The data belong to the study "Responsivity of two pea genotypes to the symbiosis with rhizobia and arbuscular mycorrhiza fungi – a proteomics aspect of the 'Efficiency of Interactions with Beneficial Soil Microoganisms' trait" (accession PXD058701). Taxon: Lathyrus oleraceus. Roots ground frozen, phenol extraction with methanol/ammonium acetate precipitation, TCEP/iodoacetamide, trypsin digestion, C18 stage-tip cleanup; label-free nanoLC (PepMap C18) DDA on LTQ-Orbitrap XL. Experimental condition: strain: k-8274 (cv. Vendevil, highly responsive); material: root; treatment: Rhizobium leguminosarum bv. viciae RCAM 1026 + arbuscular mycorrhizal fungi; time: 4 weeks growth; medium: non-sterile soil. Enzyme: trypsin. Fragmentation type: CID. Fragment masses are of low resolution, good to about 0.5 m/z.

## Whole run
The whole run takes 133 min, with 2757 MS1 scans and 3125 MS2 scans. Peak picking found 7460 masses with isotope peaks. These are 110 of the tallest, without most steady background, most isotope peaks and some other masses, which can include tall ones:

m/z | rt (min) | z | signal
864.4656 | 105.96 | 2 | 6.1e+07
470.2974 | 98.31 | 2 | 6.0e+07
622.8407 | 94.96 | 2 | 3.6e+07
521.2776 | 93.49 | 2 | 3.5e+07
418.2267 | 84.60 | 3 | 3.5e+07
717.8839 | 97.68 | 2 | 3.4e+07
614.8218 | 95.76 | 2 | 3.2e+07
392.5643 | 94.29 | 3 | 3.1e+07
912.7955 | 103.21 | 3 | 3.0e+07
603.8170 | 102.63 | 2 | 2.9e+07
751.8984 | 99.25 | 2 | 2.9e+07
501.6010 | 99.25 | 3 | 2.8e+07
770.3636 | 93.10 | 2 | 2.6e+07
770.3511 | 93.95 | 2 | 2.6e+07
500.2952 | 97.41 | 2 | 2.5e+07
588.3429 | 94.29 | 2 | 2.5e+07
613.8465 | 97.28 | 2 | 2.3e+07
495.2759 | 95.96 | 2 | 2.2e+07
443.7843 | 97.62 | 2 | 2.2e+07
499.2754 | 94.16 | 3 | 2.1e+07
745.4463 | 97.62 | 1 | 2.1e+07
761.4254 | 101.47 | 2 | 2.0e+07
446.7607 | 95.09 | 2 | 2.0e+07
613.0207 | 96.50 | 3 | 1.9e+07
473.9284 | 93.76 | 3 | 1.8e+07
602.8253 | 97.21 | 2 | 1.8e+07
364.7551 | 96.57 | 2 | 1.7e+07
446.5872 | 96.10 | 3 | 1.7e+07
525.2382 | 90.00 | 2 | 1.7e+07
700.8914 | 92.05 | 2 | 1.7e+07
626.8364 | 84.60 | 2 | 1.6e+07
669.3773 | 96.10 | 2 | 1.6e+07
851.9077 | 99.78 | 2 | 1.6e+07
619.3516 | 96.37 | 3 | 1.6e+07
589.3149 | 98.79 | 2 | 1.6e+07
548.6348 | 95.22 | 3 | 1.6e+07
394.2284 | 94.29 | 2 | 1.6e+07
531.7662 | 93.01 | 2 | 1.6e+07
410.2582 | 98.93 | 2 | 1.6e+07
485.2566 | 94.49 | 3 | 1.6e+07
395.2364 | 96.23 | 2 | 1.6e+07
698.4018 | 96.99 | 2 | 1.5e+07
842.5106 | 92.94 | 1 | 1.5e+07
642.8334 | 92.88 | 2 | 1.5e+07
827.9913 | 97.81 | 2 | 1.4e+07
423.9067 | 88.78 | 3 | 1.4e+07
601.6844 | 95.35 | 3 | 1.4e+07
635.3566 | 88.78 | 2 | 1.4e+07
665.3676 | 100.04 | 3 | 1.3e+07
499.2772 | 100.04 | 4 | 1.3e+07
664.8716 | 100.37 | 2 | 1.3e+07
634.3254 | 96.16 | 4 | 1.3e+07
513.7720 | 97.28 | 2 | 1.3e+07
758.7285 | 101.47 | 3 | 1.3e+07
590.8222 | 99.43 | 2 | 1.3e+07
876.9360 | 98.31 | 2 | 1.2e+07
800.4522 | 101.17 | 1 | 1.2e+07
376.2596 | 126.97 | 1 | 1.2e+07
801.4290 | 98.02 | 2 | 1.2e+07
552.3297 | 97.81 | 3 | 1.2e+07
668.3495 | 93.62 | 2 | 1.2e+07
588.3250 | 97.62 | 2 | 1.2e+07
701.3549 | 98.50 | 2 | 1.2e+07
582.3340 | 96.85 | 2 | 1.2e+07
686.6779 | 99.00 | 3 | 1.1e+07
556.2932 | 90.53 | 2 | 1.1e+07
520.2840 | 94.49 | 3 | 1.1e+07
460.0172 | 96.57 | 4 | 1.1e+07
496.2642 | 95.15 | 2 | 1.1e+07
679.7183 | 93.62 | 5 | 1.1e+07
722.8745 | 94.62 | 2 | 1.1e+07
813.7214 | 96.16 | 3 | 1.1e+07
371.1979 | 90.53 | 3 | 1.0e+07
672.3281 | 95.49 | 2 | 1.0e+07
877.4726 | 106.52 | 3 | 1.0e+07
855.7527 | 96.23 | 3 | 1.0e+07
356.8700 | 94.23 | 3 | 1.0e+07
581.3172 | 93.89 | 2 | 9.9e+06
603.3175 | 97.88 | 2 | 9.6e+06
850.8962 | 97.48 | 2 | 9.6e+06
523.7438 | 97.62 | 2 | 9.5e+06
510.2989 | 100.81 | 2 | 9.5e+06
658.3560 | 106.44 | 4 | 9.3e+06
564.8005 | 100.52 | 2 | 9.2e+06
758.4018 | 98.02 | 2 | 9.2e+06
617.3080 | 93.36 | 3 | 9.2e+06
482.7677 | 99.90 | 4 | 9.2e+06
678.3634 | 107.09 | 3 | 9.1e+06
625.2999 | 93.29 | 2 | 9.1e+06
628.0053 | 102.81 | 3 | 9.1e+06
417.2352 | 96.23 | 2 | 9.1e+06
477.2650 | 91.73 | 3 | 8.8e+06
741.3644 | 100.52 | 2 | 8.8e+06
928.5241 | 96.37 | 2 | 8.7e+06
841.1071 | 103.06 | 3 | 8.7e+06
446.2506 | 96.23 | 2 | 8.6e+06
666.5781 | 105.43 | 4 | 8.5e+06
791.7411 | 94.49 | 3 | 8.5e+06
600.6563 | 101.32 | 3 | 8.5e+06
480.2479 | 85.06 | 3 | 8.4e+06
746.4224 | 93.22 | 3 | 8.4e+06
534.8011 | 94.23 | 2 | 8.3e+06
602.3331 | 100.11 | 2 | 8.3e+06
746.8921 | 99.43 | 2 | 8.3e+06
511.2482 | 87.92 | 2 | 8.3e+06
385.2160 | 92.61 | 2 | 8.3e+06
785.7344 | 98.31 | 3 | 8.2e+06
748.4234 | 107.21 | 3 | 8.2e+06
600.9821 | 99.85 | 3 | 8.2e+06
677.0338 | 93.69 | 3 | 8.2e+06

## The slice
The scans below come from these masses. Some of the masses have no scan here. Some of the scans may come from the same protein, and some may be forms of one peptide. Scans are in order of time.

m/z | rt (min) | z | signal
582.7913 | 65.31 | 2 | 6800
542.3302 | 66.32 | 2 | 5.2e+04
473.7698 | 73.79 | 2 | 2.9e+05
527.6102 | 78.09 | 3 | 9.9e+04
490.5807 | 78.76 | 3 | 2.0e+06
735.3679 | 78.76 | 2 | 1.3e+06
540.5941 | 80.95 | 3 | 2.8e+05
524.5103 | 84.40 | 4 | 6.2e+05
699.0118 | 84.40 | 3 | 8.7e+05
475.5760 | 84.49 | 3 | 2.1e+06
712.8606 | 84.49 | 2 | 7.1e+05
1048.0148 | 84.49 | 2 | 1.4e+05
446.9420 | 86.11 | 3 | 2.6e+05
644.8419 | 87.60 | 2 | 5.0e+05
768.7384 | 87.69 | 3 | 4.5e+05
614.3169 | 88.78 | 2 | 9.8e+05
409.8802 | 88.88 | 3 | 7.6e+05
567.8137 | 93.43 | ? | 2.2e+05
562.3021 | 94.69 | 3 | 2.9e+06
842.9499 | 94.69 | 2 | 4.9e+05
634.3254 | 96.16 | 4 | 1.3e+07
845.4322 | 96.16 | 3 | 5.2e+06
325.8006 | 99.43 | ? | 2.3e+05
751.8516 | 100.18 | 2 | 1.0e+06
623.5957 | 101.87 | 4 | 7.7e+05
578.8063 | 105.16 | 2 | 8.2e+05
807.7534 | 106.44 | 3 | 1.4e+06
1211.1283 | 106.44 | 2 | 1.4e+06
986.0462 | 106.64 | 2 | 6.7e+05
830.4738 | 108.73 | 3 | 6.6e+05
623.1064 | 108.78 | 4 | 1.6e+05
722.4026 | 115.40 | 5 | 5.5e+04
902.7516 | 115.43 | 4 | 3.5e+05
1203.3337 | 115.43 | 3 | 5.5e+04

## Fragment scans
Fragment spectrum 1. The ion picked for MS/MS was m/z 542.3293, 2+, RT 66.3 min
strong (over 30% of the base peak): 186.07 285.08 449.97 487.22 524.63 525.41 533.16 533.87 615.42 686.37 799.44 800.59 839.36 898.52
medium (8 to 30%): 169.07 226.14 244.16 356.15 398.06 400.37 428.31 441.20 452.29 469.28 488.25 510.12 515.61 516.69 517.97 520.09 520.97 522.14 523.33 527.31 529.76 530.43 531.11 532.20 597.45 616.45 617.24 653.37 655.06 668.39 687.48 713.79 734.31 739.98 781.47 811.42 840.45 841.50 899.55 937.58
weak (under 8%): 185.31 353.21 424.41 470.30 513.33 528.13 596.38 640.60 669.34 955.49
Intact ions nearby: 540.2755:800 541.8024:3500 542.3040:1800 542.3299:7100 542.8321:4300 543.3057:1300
ID: GQVIAKPGSVK
Match confidence: confident, 99%
Fragment ions: y5 = 487.22, y5^2 = 244.16, y6 = 615.42, y7 = 686.37, y8 = 799.44, y8^2 = 400.37, y9 = 898.52, y9^2 = 449.97, b2 = 186.07, b3 = 285.08, b4 = 398.06, b10 = 937.58, y7-H2O = 668.39, y8-H2O = 781.47, b2-NH3 = 169.07, b5-NH3 = 452.29, b8-NH3 = 734.31, precursor-H2O^2 = 533.16, y5 iso1 = 488.25, y6 iso1 = 616.45, y7 iso1 = 687.48, y8 iso1 = 800.59, y9 iso1 = 899.55

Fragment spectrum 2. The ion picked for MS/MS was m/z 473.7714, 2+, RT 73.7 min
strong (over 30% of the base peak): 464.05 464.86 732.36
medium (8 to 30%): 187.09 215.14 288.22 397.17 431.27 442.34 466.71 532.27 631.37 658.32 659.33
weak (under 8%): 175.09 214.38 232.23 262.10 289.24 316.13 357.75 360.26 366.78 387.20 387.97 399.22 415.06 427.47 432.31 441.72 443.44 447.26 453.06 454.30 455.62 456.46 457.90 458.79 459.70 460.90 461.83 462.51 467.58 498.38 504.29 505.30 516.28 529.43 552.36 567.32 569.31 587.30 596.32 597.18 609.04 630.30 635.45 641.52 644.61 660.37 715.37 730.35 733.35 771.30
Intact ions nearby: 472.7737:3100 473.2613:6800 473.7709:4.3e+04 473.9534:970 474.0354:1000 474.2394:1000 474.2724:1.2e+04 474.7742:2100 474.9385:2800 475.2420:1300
ID: TITVTAQGR
Match confidence: confident, 99%
Fragment ions: y1 = 175.09, y2 = 232.23, y3 = 360.26, y4 = 431.27, y5 = 532.27, y6 = 631.37, y7 = 732.36, b2 = 215.14, b5 = 516.28, b6 = 587.30, b4-H2O = 397.17, b5-H2O = 498.38, b6-H2O = 569.31, a2 = 187.09, a3 = 288.22, precursor-H2O^2 = 464.86, y4 iso1 = 432.31, y7 iso1 = 733.35

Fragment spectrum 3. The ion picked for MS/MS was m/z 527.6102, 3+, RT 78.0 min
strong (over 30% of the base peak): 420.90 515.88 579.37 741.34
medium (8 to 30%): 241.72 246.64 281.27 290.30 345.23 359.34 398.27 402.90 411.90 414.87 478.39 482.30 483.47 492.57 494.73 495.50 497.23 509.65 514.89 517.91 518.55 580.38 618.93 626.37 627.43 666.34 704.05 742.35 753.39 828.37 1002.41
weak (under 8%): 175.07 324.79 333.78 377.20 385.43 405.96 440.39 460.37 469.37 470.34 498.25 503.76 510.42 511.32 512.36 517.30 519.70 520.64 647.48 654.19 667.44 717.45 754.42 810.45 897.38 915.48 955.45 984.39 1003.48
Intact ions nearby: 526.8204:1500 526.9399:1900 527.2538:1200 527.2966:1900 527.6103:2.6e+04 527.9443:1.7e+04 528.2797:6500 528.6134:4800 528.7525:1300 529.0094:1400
ID: RGLAVEDSSSPHGLR
Match confidence: confident, 99%
Fragment ions: y1 = 175.07, y3 = 345.23, y4 = 482.30, y4^2 = 241.72, y5 = 579.37, y5^2 = 290.30, y6 = 666.34, y6^2 = 333.78, y7 = 753.39, y7^2 = 377.20, y8^2 = 420.90, y9 = 955.45, y9^2 = 478.39, b4 = 398.27, b5 = 497.23, b6 = 626.37, b7 = 741.34, b8 = 828.37, b8^2 = 414.87, b9 = 915.48, b10 = 1002.41, b13^2 = 647.48, y8-H2O^2 = 411.90, b8-H2O = 810.45, b12^2 or y12-H2O^2 = 618.93, b14^2 or y14-H2O^2 = 704.05, b5 iso1 = 498.25, y5 iso1 = 580.38, b6 iso1 = 627.43, y6 iso1 = 667.44, b7 iso1 = 742.35, y7 iso1 = 754.42, b10 iso1 = 1003.48

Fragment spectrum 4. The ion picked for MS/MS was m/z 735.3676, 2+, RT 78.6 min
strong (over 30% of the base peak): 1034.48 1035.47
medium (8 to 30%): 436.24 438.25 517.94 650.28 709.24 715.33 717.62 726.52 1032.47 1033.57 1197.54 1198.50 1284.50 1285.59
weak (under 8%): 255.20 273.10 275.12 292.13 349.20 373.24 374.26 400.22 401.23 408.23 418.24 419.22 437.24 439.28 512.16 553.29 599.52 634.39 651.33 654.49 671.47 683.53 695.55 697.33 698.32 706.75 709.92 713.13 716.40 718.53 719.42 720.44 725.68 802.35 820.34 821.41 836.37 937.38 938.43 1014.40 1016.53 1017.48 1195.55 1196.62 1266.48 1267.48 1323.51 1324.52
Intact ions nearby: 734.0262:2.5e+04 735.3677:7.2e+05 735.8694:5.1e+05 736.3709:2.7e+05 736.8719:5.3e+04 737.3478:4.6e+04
ID: GKSYPTVSPDYQK
Match confidence: confident, 99%
Fragment ions: y2 = 275.12, y3 = 438.25, y4 = 553.29, y5 = 650.28, y7 = 836.37, y8 = 937.38, y9 = 1034.48, y9^2 = 517.94, y10 = 1197.54, y11 = 1284.50, b3 = 273.10, b4 = 436.24, b6 = 634.39, b8 = 820.34, b10 = 1032.47, b11 = 1195.55, b12 = 1323.51, y9-H2O = 1016.53, y11-H2O = 1266.48, b3-H2O = 255.20, b4-H2O = 418.24, b7-H2O = 715.33, b8-H2O = 802.35, b10-H2O = 1014.40, a4 = 408.23, precursor-H2O^2 = 726.52, b4 iso1 = 437.24, y3 iso1 = 439.28, y5 iso1 = 651.33, b8 iso1 = 821.41, y8 iso1 = 938.43, b10 iso1 = 1033.57, y9 iso1 = 1035.47, b11 iso1 = 1196.62, y10 iso1 = 1198.50, y11 iso1 = 1285.59, b12 iso1 = 1324.52

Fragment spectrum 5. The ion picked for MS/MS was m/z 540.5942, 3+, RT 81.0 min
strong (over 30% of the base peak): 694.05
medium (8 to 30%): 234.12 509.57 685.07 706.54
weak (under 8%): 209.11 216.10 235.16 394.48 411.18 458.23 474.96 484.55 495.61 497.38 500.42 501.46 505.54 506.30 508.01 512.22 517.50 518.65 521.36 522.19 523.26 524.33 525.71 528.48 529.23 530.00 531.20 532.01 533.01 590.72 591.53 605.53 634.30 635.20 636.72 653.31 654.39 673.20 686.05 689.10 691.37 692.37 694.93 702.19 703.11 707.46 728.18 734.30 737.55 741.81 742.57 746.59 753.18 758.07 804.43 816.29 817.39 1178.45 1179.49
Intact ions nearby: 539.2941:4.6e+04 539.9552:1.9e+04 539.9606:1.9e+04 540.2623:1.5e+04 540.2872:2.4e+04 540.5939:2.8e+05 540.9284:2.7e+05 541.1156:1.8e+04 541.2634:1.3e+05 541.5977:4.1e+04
ID: HASDEIYLGERDSK
Match confidence: confident, 99%
Fragment ions: y2 = 234.12, y6 = 691.37, y7 = 804.43, y10^2 = 605.53, y12^2 = 706.54, y13^2 = 741.81, b2 = 209.11, b4 = 411.18, b6 = 653.31, b7 = 816.29, b12^2 = 694.05, b13^2 = 737.55, y2-H2O = 216.10, b5-H2O = 522.19, b12-H2O^2 = 685.07, a5 = 512.22, b6 iso1 = 654.39, y6 iso1 = 692.37, b7 iso1 = 817.39

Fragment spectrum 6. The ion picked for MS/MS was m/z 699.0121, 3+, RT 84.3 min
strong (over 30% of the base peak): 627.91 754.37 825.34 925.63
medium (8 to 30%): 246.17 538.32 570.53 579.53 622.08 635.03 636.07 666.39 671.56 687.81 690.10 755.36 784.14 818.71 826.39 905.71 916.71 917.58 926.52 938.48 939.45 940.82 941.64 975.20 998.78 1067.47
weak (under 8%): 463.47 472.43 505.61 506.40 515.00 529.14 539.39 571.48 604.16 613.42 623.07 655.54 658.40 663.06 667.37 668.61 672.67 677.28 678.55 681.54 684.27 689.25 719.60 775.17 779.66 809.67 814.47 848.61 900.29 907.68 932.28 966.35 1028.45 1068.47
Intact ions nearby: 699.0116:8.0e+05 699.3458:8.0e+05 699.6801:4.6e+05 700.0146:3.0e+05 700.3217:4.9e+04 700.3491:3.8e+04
ID: VDANEEKNKELASEYEVK
Match confidence: confident, 99%
Fragment ions: y2 = 246.17, y4 = 538.32, y6 = 754.37, y7 = 825.34, y8 = 938.48, y9 = 1067.47, y11^2 = 655.54, y12^2 = 719.60, y13^2 = 784.14, y14^2 = 848.61, y15^2 = 905.71, y16^2 = 940.82, y16^3 = 627.91, y17^2 = 998.78, b5 = 529.14, b6 = 658.40, b8 = 900.29, b9 = 1028.45, b9^2 = 515.00, b10^2 = 579.53, b11^2 = 636.07, b12^2 = 671.56, b16^2 = 925.63, b17^2 = 975.20, y4 iso1 = 539.39, y6 iso1 = 755.36, y7 iso1 = 826.39, y8 iso1 = 939.45, y9 iso1 = 1068.47

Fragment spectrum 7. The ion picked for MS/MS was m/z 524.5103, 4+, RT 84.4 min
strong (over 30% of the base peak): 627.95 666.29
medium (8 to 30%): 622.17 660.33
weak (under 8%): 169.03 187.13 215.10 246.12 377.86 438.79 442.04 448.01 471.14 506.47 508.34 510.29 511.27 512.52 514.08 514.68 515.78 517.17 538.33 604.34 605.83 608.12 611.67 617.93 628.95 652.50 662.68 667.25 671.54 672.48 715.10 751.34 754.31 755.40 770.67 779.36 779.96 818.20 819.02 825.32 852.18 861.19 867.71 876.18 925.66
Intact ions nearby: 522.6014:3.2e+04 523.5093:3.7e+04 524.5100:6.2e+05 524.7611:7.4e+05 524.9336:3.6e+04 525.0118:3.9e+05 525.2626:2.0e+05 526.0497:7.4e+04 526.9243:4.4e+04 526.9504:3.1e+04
The same neutral mass as scan 6, at another charge and at about the same time. The peaks in common include scan 6's b12^2, b16^2, y2, y4, y6 and y16^3.
ID: VDANEEKNKELASEYEVK
Match confidence: confident, 99%
Fragment ions: y2 = 246.12, y4 = 538.33, y6 = 754.31, y16^3 = 627.95, y17^3 = 666.29, b2 = 215.10, b12^2 = 671.54, b13^2 = 715.10, b14^2 = 779.36, b16^2 = 925.66, b5-H2O = 511.27, y17-H2O^3 or y17-NH3^3 = 660.33, y6 iso1 = 755.40

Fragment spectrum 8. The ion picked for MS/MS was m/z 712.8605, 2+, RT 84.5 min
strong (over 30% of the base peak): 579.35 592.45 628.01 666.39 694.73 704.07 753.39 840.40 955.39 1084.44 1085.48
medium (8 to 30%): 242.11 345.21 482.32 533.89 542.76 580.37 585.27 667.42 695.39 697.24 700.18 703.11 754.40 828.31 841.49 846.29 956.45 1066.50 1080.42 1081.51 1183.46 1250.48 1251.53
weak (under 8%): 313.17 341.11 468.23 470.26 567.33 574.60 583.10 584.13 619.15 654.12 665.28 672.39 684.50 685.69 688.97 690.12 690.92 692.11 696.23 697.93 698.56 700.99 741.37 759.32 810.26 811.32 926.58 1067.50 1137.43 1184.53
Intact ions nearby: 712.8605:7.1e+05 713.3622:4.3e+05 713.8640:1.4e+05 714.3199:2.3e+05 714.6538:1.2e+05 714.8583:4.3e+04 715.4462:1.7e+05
Compared with scan 3, the neutral mass is about 156.10 Da lighter. Shared peaks include scan 3's y3, y4, y5, y6, y7 and y9. Moved by the same mass: that scan's b4 to 242.11 (b3 here), b5 to 341.11 (b4 here), b6 to 470.26 (b5 here), b7 to 585.27 (b6 here), b8 to 672.39 (b7 here).
ID: GLAVEDSSSPHGLR
Match confidence: confident, 99%
Fragment ions: y3 = 345.21, y4 = 482.32, y5 = 579.35, y6 = 666.39, y7 = 753.39, y8 = 840.40, y9 = 955.39, y10 = 1084.44, y10^2 = 542.76, y11 = 1183.46, y11^2 = 592.45, y12^2 = 628.01, y13^2 = 684.50, b3 = 242.11, b4 = 341.11, b5 = 470.26, b6 = 585.27, b7 = 672.39, b8 = 759.32, b9 = 846.29, b11 = 1080.42, b12 = 1137.43, b13 = 1250.48, y10-H2O = 1066.50, y10-H2O^2 = 533.89, b6-H2O = 567.33, b8-H2O = 741.37, b9-H2O = 828.31, a4 = 313.17, precursor-H2O^2 = 704.07, y5 iso1 = 580.37, y6 iso1 = 667.42, y7 iso1 = 754.40, y8 iso1 = 841.49, y9 iso1 = 956.45, b11 iso1 = 1081.51, y10 iso1 = 1085.48, y11 iso1 = 1184.53, b13 iso1 = 1251.53

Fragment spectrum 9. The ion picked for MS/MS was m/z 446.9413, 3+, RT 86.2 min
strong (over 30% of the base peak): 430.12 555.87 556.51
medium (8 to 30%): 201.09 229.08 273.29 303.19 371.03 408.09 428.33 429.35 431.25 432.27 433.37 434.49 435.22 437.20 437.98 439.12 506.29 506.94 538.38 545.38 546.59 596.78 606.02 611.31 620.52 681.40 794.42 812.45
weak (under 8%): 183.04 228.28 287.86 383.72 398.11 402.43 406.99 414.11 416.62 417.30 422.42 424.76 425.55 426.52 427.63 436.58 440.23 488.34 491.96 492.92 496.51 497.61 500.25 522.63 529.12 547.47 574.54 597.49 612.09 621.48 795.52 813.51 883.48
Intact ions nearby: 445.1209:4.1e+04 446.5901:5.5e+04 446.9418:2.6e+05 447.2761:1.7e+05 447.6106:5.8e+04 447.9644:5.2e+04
ID: VEVKAPGIIERK
Match confidence: confident, 99%
Fragment ions: y2 = 303.19, y3 = 432.27, y4 = 545.38, y4^2 = 273.29, y7 = 812.45, y8 = 883.48, y9^2 = 506.29, y10^2 = 555.87, y10^3 = 371.03, y11^2 = 620.52, b2 = 229.08, b7 = 681.40, b8 = 794.42, b11^2 = 596.78, y11-H2O^2 = 611.31, a2 = 201.09, b8 iso1 = 795.52, y7 iso1 = 813.51

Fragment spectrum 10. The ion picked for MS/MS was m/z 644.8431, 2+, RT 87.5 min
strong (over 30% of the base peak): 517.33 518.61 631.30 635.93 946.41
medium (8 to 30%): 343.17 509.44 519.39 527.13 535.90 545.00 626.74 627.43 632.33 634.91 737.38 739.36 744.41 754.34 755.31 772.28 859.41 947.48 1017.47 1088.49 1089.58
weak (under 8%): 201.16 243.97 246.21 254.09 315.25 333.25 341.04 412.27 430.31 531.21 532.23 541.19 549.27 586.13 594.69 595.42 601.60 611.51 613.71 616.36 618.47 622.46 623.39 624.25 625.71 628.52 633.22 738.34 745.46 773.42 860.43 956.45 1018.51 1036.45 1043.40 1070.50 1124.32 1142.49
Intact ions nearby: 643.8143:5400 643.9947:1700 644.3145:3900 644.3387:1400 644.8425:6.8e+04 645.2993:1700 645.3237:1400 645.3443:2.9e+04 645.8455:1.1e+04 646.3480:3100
ID: VTAASDLNPSSVK
Match confidence: confident, 99%
Fragment ions: y2 = 246.21, y3 = 333.25, y5 = 517.33, y6 = 631.30, y7 = 744.41, y8 = 859.41, y9 = 946.41, y10 = 1017.47, y10^2 = 509.44, y11 = 1088.49, y11^2 = 545.00, y12^2 = 595.42, b2 = 201.16, b4 = 343.17, b8 = 772.28, b10 = 956.45, b11 = 1043.40, b12 = 1142.49, y11-H2O = 1070.50, y11-H2O^2 = 535.90, b3-H2O = 254.09, b5-H2O = 412.27, b6-H2O = 527.13, b8-H2O = 754.34, b8-NH3 = 755.31, precursor-H2O^2 = 635.93, y6 iso1 = 632.33, y7 iso1 = 745.46, b8 iso1 = 773.42, y8 iso1 = 860.43, y9 iso1 = 947.48, y10 iso1 = 1018.51, y11 iso1 = 1089.58

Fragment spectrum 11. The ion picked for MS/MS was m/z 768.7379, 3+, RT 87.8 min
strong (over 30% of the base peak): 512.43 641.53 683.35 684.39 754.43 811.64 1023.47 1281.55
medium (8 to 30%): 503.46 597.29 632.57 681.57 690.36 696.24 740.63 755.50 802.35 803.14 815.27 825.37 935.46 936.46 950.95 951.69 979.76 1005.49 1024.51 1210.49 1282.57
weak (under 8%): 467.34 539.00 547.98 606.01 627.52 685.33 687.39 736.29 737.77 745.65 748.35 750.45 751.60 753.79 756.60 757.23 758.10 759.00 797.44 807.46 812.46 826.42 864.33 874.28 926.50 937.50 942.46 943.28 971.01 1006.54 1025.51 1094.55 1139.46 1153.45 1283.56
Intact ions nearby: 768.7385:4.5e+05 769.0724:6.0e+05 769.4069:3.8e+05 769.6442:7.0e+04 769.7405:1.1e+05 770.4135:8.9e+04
ID: FAQGPGGAEKPVAAPTAAPPAEAAK
Match confidence: confident, 99%
Fragment ions: y7 = 683.35, y8 = 754.43, y9 = 825.37, y10 = 926.50, y11 = 1023.47, y11^2 = 512.43, y12 = 1094.55, y12^2 = 547.98, y15^2 = 681.57, y21^2 = 950.95, y22^2 = 979.76, y23^3 = 696.24, b9 = 815.27, b12 = 1139.46, b13 = 1210.49, b14 = 1281.55, b14^2 = 641.53, b16^2 = 740.63, b18^2 = 811.64, y9-H2O = 807.46, y11-H2O = 1005.49, b18-H2O^2 = 802.35, b21-NH3^2 or b21-H2O^2 = 935.46, y7 iso1 = 684.39, y8 iso1 = 755.50, y9 iso1 = 826.42, y11 iso1 = 1024.51, b14 iso1 = 1282.57

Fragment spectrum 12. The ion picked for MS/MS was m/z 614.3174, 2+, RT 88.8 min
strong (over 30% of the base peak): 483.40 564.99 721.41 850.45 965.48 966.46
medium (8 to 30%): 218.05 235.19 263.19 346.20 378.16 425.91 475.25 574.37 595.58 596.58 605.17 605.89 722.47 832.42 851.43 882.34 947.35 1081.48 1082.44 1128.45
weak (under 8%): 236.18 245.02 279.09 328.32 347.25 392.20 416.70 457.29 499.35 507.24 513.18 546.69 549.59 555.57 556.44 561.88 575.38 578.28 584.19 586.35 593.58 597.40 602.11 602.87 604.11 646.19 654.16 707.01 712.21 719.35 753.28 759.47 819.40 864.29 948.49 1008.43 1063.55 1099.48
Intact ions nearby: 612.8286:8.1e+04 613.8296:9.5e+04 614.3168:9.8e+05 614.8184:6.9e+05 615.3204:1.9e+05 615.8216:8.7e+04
ID: VYDEFVEKAK
Match confidence: confident, 99%
Fragment ions: y2 = 218.05, y3 = 346.20, y4 = 475.25, y5 = 574.37, y6 = 721.41, y7 = 850.45, y7^2 = 425.91, y8 = 965.48, y8^2 = 483.40, y9 = 1128.45, y9^2 = 564.99, b2 = 263.19, b3 = 378.16, b4 = 507.24, b5 = 654.16, b6 = 753.28, b7 = 882.34, b9 = 1081.48, y4-H2O = 457.29, y7-H2O = 832.42, b2-H2O = 245.02, b7-H2O = 864.29, b9-H2O = 1063.55, a2 = 235.19, precursor-H2O^2 = 605.17, y5 iso1 = 575.38, y6 iso1 = 722.47, y7 iso1 = 851.43, y8 iso1 = 966.46, b9 iso1 = 1082.44

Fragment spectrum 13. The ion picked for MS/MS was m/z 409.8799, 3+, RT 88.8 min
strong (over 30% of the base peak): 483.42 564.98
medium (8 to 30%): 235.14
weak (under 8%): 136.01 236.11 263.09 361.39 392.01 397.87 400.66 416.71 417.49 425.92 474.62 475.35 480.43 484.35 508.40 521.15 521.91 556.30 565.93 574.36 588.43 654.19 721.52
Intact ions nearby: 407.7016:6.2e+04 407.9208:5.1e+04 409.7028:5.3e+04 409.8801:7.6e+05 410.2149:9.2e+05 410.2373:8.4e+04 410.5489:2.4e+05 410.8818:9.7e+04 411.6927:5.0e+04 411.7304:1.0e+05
The same neutral mass as scan 12, in a different charge state and at about the same time. Recurring here: scan 12's b2, y4, y5, y7^2, y8^2 and y9^2.
ID: VYDEFVEKAK
Match confidence: confident, 99%
Fragment ions: y4 = 475.35, y5 = 574.36, y6^2 = 361.39, y7^2 = 425.92, y8^2 = 483.42, y9^2 = 564.98, b2 = 263.09, a2 = 235.14, imm Y = 136.01

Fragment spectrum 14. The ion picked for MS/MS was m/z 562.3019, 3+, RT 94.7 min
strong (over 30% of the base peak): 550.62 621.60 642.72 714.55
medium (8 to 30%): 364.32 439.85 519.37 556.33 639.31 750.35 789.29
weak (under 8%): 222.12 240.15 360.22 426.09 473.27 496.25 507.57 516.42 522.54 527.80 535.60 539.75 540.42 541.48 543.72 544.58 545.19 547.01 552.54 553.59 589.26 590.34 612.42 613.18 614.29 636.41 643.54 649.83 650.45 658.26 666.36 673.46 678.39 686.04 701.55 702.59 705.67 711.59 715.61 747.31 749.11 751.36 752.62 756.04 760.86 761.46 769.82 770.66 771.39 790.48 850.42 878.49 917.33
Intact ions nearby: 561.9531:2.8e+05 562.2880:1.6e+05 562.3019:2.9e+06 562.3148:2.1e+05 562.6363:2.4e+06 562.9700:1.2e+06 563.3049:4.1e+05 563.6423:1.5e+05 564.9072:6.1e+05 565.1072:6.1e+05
ID: EKGEYSIKNYLNVK
Match confidence: confident, 99%
Fragment ions: y3 = 360.22, y4 = 473.27, y5 = 636.41, y6 = 750.35, y7 = 878.49, y7^2 = 439.85, y10^2 = 621.60, y12^2 = 714.55, y13^3 = 519.37, b7-H2O = 789.29, precursor-H2O^3 = 556.33, y6 iso1 = 751.36, b7-H2O iso1 = 790.48

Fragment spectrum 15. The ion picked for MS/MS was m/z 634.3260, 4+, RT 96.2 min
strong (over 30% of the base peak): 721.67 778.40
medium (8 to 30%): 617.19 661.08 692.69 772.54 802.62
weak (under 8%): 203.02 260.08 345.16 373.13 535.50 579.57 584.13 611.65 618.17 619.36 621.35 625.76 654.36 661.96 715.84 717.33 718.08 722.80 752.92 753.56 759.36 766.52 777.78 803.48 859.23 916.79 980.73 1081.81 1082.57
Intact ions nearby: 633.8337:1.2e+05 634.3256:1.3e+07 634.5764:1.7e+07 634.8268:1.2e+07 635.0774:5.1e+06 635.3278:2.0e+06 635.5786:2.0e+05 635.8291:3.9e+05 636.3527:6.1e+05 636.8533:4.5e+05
ID: AMGLSDQDIVALSGGHTIGAAHKER
Match confidence: confident, 99%
Fragment ions: y12^2 = 617.19, y13^2 = 661.08, y14^2 = 717.33, y15^2 = 752.92, y16^2 = 802.62, y18^2 = 916.79, y20^3 = 692.69, y21^2 = 1081.81, y21^3 = 721.67, y22^3 = 759.36, y23^3 = 778.40, b3 = 260.08, a4 = 345.16, y23-NH3^3 or y23-H2O^3 = 772.54

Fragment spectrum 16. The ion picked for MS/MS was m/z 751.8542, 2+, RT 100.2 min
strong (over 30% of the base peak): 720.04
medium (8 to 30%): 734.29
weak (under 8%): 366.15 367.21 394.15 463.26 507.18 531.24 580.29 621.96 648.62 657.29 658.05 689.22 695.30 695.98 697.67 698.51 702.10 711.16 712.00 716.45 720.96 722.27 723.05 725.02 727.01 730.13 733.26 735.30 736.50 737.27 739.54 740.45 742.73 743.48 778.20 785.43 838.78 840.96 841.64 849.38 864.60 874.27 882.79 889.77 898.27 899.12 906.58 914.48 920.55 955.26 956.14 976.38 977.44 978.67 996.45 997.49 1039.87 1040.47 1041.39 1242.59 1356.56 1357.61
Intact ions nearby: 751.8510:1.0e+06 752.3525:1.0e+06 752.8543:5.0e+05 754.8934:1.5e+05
ID: [+42.0106]-M[+15.9949]FGIFDRDTSQK
Match confidence: confident, 99%
Fragment ions: y4 = 463.26, y6 = 734.29, y8 = 996.45, y11^2 = 657.29, b8 = 1040.47, b11 = 1356.56, a3 = 366.15, precursor-H2O^2 = 742.73, y6 iso1 = 735.30, y8 iso1 = 997.49, b8 iso1 = 1041.39, b11 iso1 = 1357.61

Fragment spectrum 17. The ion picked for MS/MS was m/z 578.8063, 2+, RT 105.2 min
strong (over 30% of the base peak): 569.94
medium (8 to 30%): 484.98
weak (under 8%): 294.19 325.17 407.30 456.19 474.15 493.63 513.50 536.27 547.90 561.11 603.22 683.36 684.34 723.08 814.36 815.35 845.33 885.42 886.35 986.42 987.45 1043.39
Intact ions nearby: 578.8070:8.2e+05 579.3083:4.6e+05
ID: IGTAMFEIFK
Match confidence: confident, 99%
Fragment ions: y2 = 294.19, y4 = 536.27, y5 = 683.36, y6 = 814.36, y7 = 885.42, y8 = 986.42, y8^2 = 493.63, y8-H2O^2 = 484.98, b4-H2O = 325.17, b5-H2O = 456.19, b6-H2O = 603.22, precursor-H2O^2 = 569.94, y5 iso1 = 684.34, y6 iso1 = 815.35, y7 iso1 = 886.35, y8 iso1 = 987.45

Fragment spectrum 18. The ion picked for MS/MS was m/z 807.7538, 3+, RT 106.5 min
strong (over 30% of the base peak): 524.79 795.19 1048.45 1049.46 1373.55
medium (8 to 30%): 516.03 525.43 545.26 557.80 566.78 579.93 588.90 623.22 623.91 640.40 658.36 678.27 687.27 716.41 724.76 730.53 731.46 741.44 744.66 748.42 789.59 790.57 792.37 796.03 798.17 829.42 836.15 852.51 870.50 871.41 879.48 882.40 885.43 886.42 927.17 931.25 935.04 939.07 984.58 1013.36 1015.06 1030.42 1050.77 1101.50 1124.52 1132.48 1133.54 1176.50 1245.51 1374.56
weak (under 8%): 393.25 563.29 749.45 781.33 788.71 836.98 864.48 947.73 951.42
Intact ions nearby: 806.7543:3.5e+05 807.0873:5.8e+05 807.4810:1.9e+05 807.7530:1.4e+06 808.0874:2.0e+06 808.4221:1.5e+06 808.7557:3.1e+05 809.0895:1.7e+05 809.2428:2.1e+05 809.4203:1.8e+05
ID: YGPVQLPYTILQPSGEDGLAFR
Match confidence: confident, 99%
Fragment ions: y3 = 393.25, y5 = 563.29, y6 = 678.27, y8 = 864.48, y9 = 951.42, y10 = 1048.45, y10^2 = 524.79, y11 = 1176.50, y11^2 = 588.90, y16^2 = 882.40, y17^2 = 939.07, y20^2 = 1101.50, b6 = 658.36, b10 = 1132.48, b11 = 1245.51, b11^2 = 623.22, b12 = 1373.55, b12^2 = 687.27, b19^2 = 1015.06, b20^2 = 1050.77, y10-H2O = 1030.42, b5 or y5-H2O = 545.26, y10 iso1 = 1049.46, b10 iso1 = 1133.54, b12 iso1 = 1374.56

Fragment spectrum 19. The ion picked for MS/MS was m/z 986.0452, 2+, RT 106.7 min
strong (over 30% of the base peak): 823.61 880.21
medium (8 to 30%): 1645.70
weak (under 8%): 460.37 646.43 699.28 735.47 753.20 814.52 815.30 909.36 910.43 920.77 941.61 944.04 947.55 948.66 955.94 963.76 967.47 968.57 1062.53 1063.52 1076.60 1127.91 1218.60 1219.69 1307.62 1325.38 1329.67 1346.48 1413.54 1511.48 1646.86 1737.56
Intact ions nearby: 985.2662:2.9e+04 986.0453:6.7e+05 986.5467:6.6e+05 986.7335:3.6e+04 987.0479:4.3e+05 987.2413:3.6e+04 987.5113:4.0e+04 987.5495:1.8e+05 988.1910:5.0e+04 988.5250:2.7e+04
ID: VILPSDQGVDSTIWLLSK
Match confidence: confident, 99%
Fragment ions: y5 = 646.43, y8 = 947.55, y9 = 1062.53, y11 = 1218.60, y12 = 1346.48, y15 = 1645.70, y15^2 = 823.61, y16^2 = 880.21, b9 = 909.36, y15-H2O^2 = 814.52, y8 iso1 = 948.66, y9 iso1 = 1063.52, y11 iso1 = 1219.69, y15 iso1 = 1646.86

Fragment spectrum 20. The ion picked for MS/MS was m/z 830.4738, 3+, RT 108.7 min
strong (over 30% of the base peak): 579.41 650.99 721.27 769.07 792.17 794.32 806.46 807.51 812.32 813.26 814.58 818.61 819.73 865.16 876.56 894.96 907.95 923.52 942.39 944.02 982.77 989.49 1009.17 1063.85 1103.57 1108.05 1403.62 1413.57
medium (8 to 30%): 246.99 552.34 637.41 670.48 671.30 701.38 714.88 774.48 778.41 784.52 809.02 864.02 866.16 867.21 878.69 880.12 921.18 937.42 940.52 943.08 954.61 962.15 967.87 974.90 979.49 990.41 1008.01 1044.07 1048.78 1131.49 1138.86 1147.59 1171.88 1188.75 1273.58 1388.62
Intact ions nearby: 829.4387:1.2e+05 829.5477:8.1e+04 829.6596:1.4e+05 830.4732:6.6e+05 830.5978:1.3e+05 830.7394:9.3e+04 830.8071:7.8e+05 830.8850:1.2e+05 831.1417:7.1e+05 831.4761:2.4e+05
ID: IAQYERDILSTIKQELLQSLK
Match confidence: confident, 99%
Fragment ions: y6 = 701.38, y11^2 = 650.99, y15^2 = 865.16, y20^2 = 1188.75, b7 = 876.56, b8 = 989.49, b12 = 1403.62, b15^2 = 894.96, y8-H2O = 940.52, b17^2 or y17^2 = 1008.01, b8 iso1 = 990.41

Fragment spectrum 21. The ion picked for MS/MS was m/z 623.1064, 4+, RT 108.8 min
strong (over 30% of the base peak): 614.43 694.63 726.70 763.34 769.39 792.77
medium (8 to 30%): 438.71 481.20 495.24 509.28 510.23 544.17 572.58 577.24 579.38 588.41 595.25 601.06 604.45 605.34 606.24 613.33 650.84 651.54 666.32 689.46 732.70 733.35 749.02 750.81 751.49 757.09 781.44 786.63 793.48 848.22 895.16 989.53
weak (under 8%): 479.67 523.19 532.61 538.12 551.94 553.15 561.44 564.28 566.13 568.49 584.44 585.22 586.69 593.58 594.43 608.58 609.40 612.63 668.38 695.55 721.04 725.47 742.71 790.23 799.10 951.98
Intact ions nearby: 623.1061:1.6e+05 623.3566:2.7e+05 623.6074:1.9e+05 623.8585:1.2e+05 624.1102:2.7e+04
Same neutral mass as scan 20, at another charge and at about the same time. Recurring here: that scan's b8, b15^2 and y11^2.
ID: IAQYERDILSTIKQELLQSLK
Match confidence: confident, 99%
Fragment ions: y5 = 588.41, y11^2 = 650.84, y12^2 = 694.63, y18^3 = 726.70, y19^3 = 769.39, y20^3 = 792.77, b5 = 605.34, b7^2 = 438.71, b8 = 989.53, b10^2 = 595.25, b15^2 = 895.16, b8^2 or y13-H2O^3 = 495.24, y15^3 or a5 = 577.24

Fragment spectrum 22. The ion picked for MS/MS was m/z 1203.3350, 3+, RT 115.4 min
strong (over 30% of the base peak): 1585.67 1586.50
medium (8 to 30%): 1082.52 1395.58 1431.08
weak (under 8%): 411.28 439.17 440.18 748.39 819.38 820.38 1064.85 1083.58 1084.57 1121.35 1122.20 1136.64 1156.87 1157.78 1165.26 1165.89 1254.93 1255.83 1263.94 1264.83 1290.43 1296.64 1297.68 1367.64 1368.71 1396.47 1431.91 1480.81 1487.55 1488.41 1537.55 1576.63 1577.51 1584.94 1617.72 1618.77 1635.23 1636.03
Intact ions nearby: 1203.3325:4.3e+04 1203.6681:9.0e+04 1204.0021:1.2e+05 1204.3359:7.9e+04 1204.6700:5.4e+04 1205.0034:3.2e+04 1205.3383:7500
ID: DSHVPVLAPLPIGFAVFMVHLATIPVTGTGINPAR
Match confidence: fairly confident, 90%
Fragment ions: y11 = 1082.52, y14 = 1367.64, y15 = 1480.81, y27^2 = 1395.58, y28^2 = 1431.08, y29^2 = 1487.55, y31^2 = 1585.67, b8 = 819.38, b24^2 = 1263.94, b8 iso1 = 820.38, y11 iso1 = 1083.58, y14 iso1 = 1368.71

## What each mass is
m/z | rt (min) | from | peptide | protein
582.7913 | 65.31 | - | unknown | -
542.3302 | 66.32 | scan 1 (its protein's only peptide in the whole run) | GQVIAKPGSVK | Elongation factor Tu (A0A9D4XX16) (rests on one peptide)
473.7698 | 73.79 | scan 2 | TITVTAQGR | Pectinesterase (A0A9D4VXS1)
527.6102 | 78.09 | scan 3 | RGLAVEDSSSPHGLR | Lipoxygenase (A0A9D4YFD1)
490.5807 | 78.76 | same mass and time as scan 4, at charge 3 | GKSYPTVSPDYQK | APX1
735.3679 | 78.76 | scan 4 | GKSYPTVSPDYQK | APX1
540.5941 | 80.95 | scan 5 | HASDEIYLGERDSK | Lipoxygenase (A0A9D4YFD1)
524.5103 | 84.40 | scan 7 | VDANEEKNKELASEYEVK | Protein disulfide-isomerase (A0A9D4WP68)
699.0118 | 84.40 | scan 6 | VDANEEKNKELASEYEVK | Protein disulfide-isomerase (A0A9D4WP68)
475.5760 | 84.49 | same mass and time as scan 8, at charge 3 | GLAVEDSSSPHGLR | Lipoxygenase (A0A9D4YFD1)
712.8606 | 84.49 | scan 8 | GLAVEDSSSPHGLR | Lipoxygenase (A0A9D4YFD1)
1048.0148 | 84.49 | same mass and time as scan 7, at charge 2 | VDANEEKNKELASEYEVK | Protein disulfide-isomerase (A0A9D4WP68)
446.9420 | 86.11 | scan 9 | VEVKAPGIIERK | ATPA
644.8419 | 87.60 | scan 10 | VTAASDLNPSSVK | Pectinesterase (A0A9D4VXS1)
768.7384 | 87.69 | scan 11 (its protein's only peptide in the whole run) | FAQGPGGAEKPVAAPTAAPPAEAAK | Ribosomal protein L19 (A0A9D4XQP2) (rests on one peptide)
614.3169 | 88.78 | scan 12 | VYDEFVEKAK | aldehyde dehydrogenase (NAD(+)) (A0A9D5APG0)
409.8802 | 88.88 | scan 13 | VYDEFVEKAK | aldehyde dehydrogenase (NAD(+)) (A0A9D5APG0)
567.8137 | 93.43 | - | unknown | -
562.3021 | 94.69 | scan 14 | EKGEYSIKNYLNVK | aldehyde dehydrogenase (NAD(+)) (A0A9D5APG0)
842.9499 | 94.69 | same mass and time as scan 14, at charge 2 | EKGEYSIKNYLNVK | aldehyde dehydrogenase (NAD(+)) (A0A9D5APG0)
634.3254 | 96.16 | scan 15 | AMGLSDQDIVALSGGHTIGAAHKER | APX1
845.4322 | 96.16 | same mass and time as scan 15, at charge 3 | AMGLSDQDIVALSGGHTIGAAHKER | APX1
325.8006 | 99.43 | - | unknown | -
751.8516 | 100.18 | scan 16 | [+42.0106]-M[+15.9949]FGIFDRDTSQK | Lipoxygenase (A0A9D4YFD1)
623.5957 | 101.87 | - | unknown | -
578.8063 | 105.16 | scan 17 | IGTAMFEIFK | Succinate--CoA ligase [ADP-forming] subunit alpha, mitochondrial (A0A9D5BK66)
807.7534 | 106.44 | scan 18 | YGPVQLPYTILQPSGEDGLAFR | Lipoxygenase (A0A9D4YFD1)
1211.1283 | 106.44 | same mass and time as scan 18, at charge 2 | YGPVQLPYTILQPSGEDGLAFR | Lipoxygenase (A0A9D4YFD1)
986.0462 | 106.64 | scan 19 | VILPSDQGVDSTIWLLSK | Lipoxygenase (A0A9D4YFD1)
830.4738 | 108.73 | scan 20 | IAQYERDILSTIKQELLQSLK | ATPA
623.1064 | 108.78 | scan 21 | IAQYERDILSTIKQELLQSLK | ATPA
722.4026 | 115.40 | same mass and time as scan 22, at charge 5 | DSHVPVLAPLPIGFAVFMVHLATIPVTGTGINPAR | PIP2-2
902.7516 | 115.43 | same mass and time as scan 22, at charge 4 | DSHVPVLAPLPIGFAVFMVHLATIPVTGTGINPAR | PIP2-2
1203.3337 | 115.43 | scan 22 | DSHVPVLAPLPIGFAVFMVHLATIPVTGTGINPAR | PIP2-2

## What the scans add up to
- Scans 2 and 10: 2 peptides of Pectinesterase (KIW84_076415, A0A9D4VXS1). These scans cover residues 375-383 and 399-411 of its 510 residues.
- Scans 3, 5, 8, 16, 18 and 19: 6 peptides of Lipoxygenase (KIW84_024347, A0A9D4YFD1). These scans cover residues 1-12, 495-512, 617-631, 786-799 and 838-859 of its 867 residues.
- Scans 4 and 15: 2 peptides of L-ascorbate peroxidase, cytosolic (APX1, P48534). These scans cover residues 2-14 and 148-172 of its 250 residues.
- Scans 9, 20 and 21: 2 peptides of ATP synthase subunit alpha, mitochondrial (ATPA, P05493). These scans cover residues 131-142 and 464-484 of its 507 residues.
- Scans 12, 13 and 14: 2 peptides of aldehyde dehydrogenase (NAD(+)) (KIW84_043710, A0A9D5APG0). These scans cover residues 354-363 and 516-529 of its 541 residues.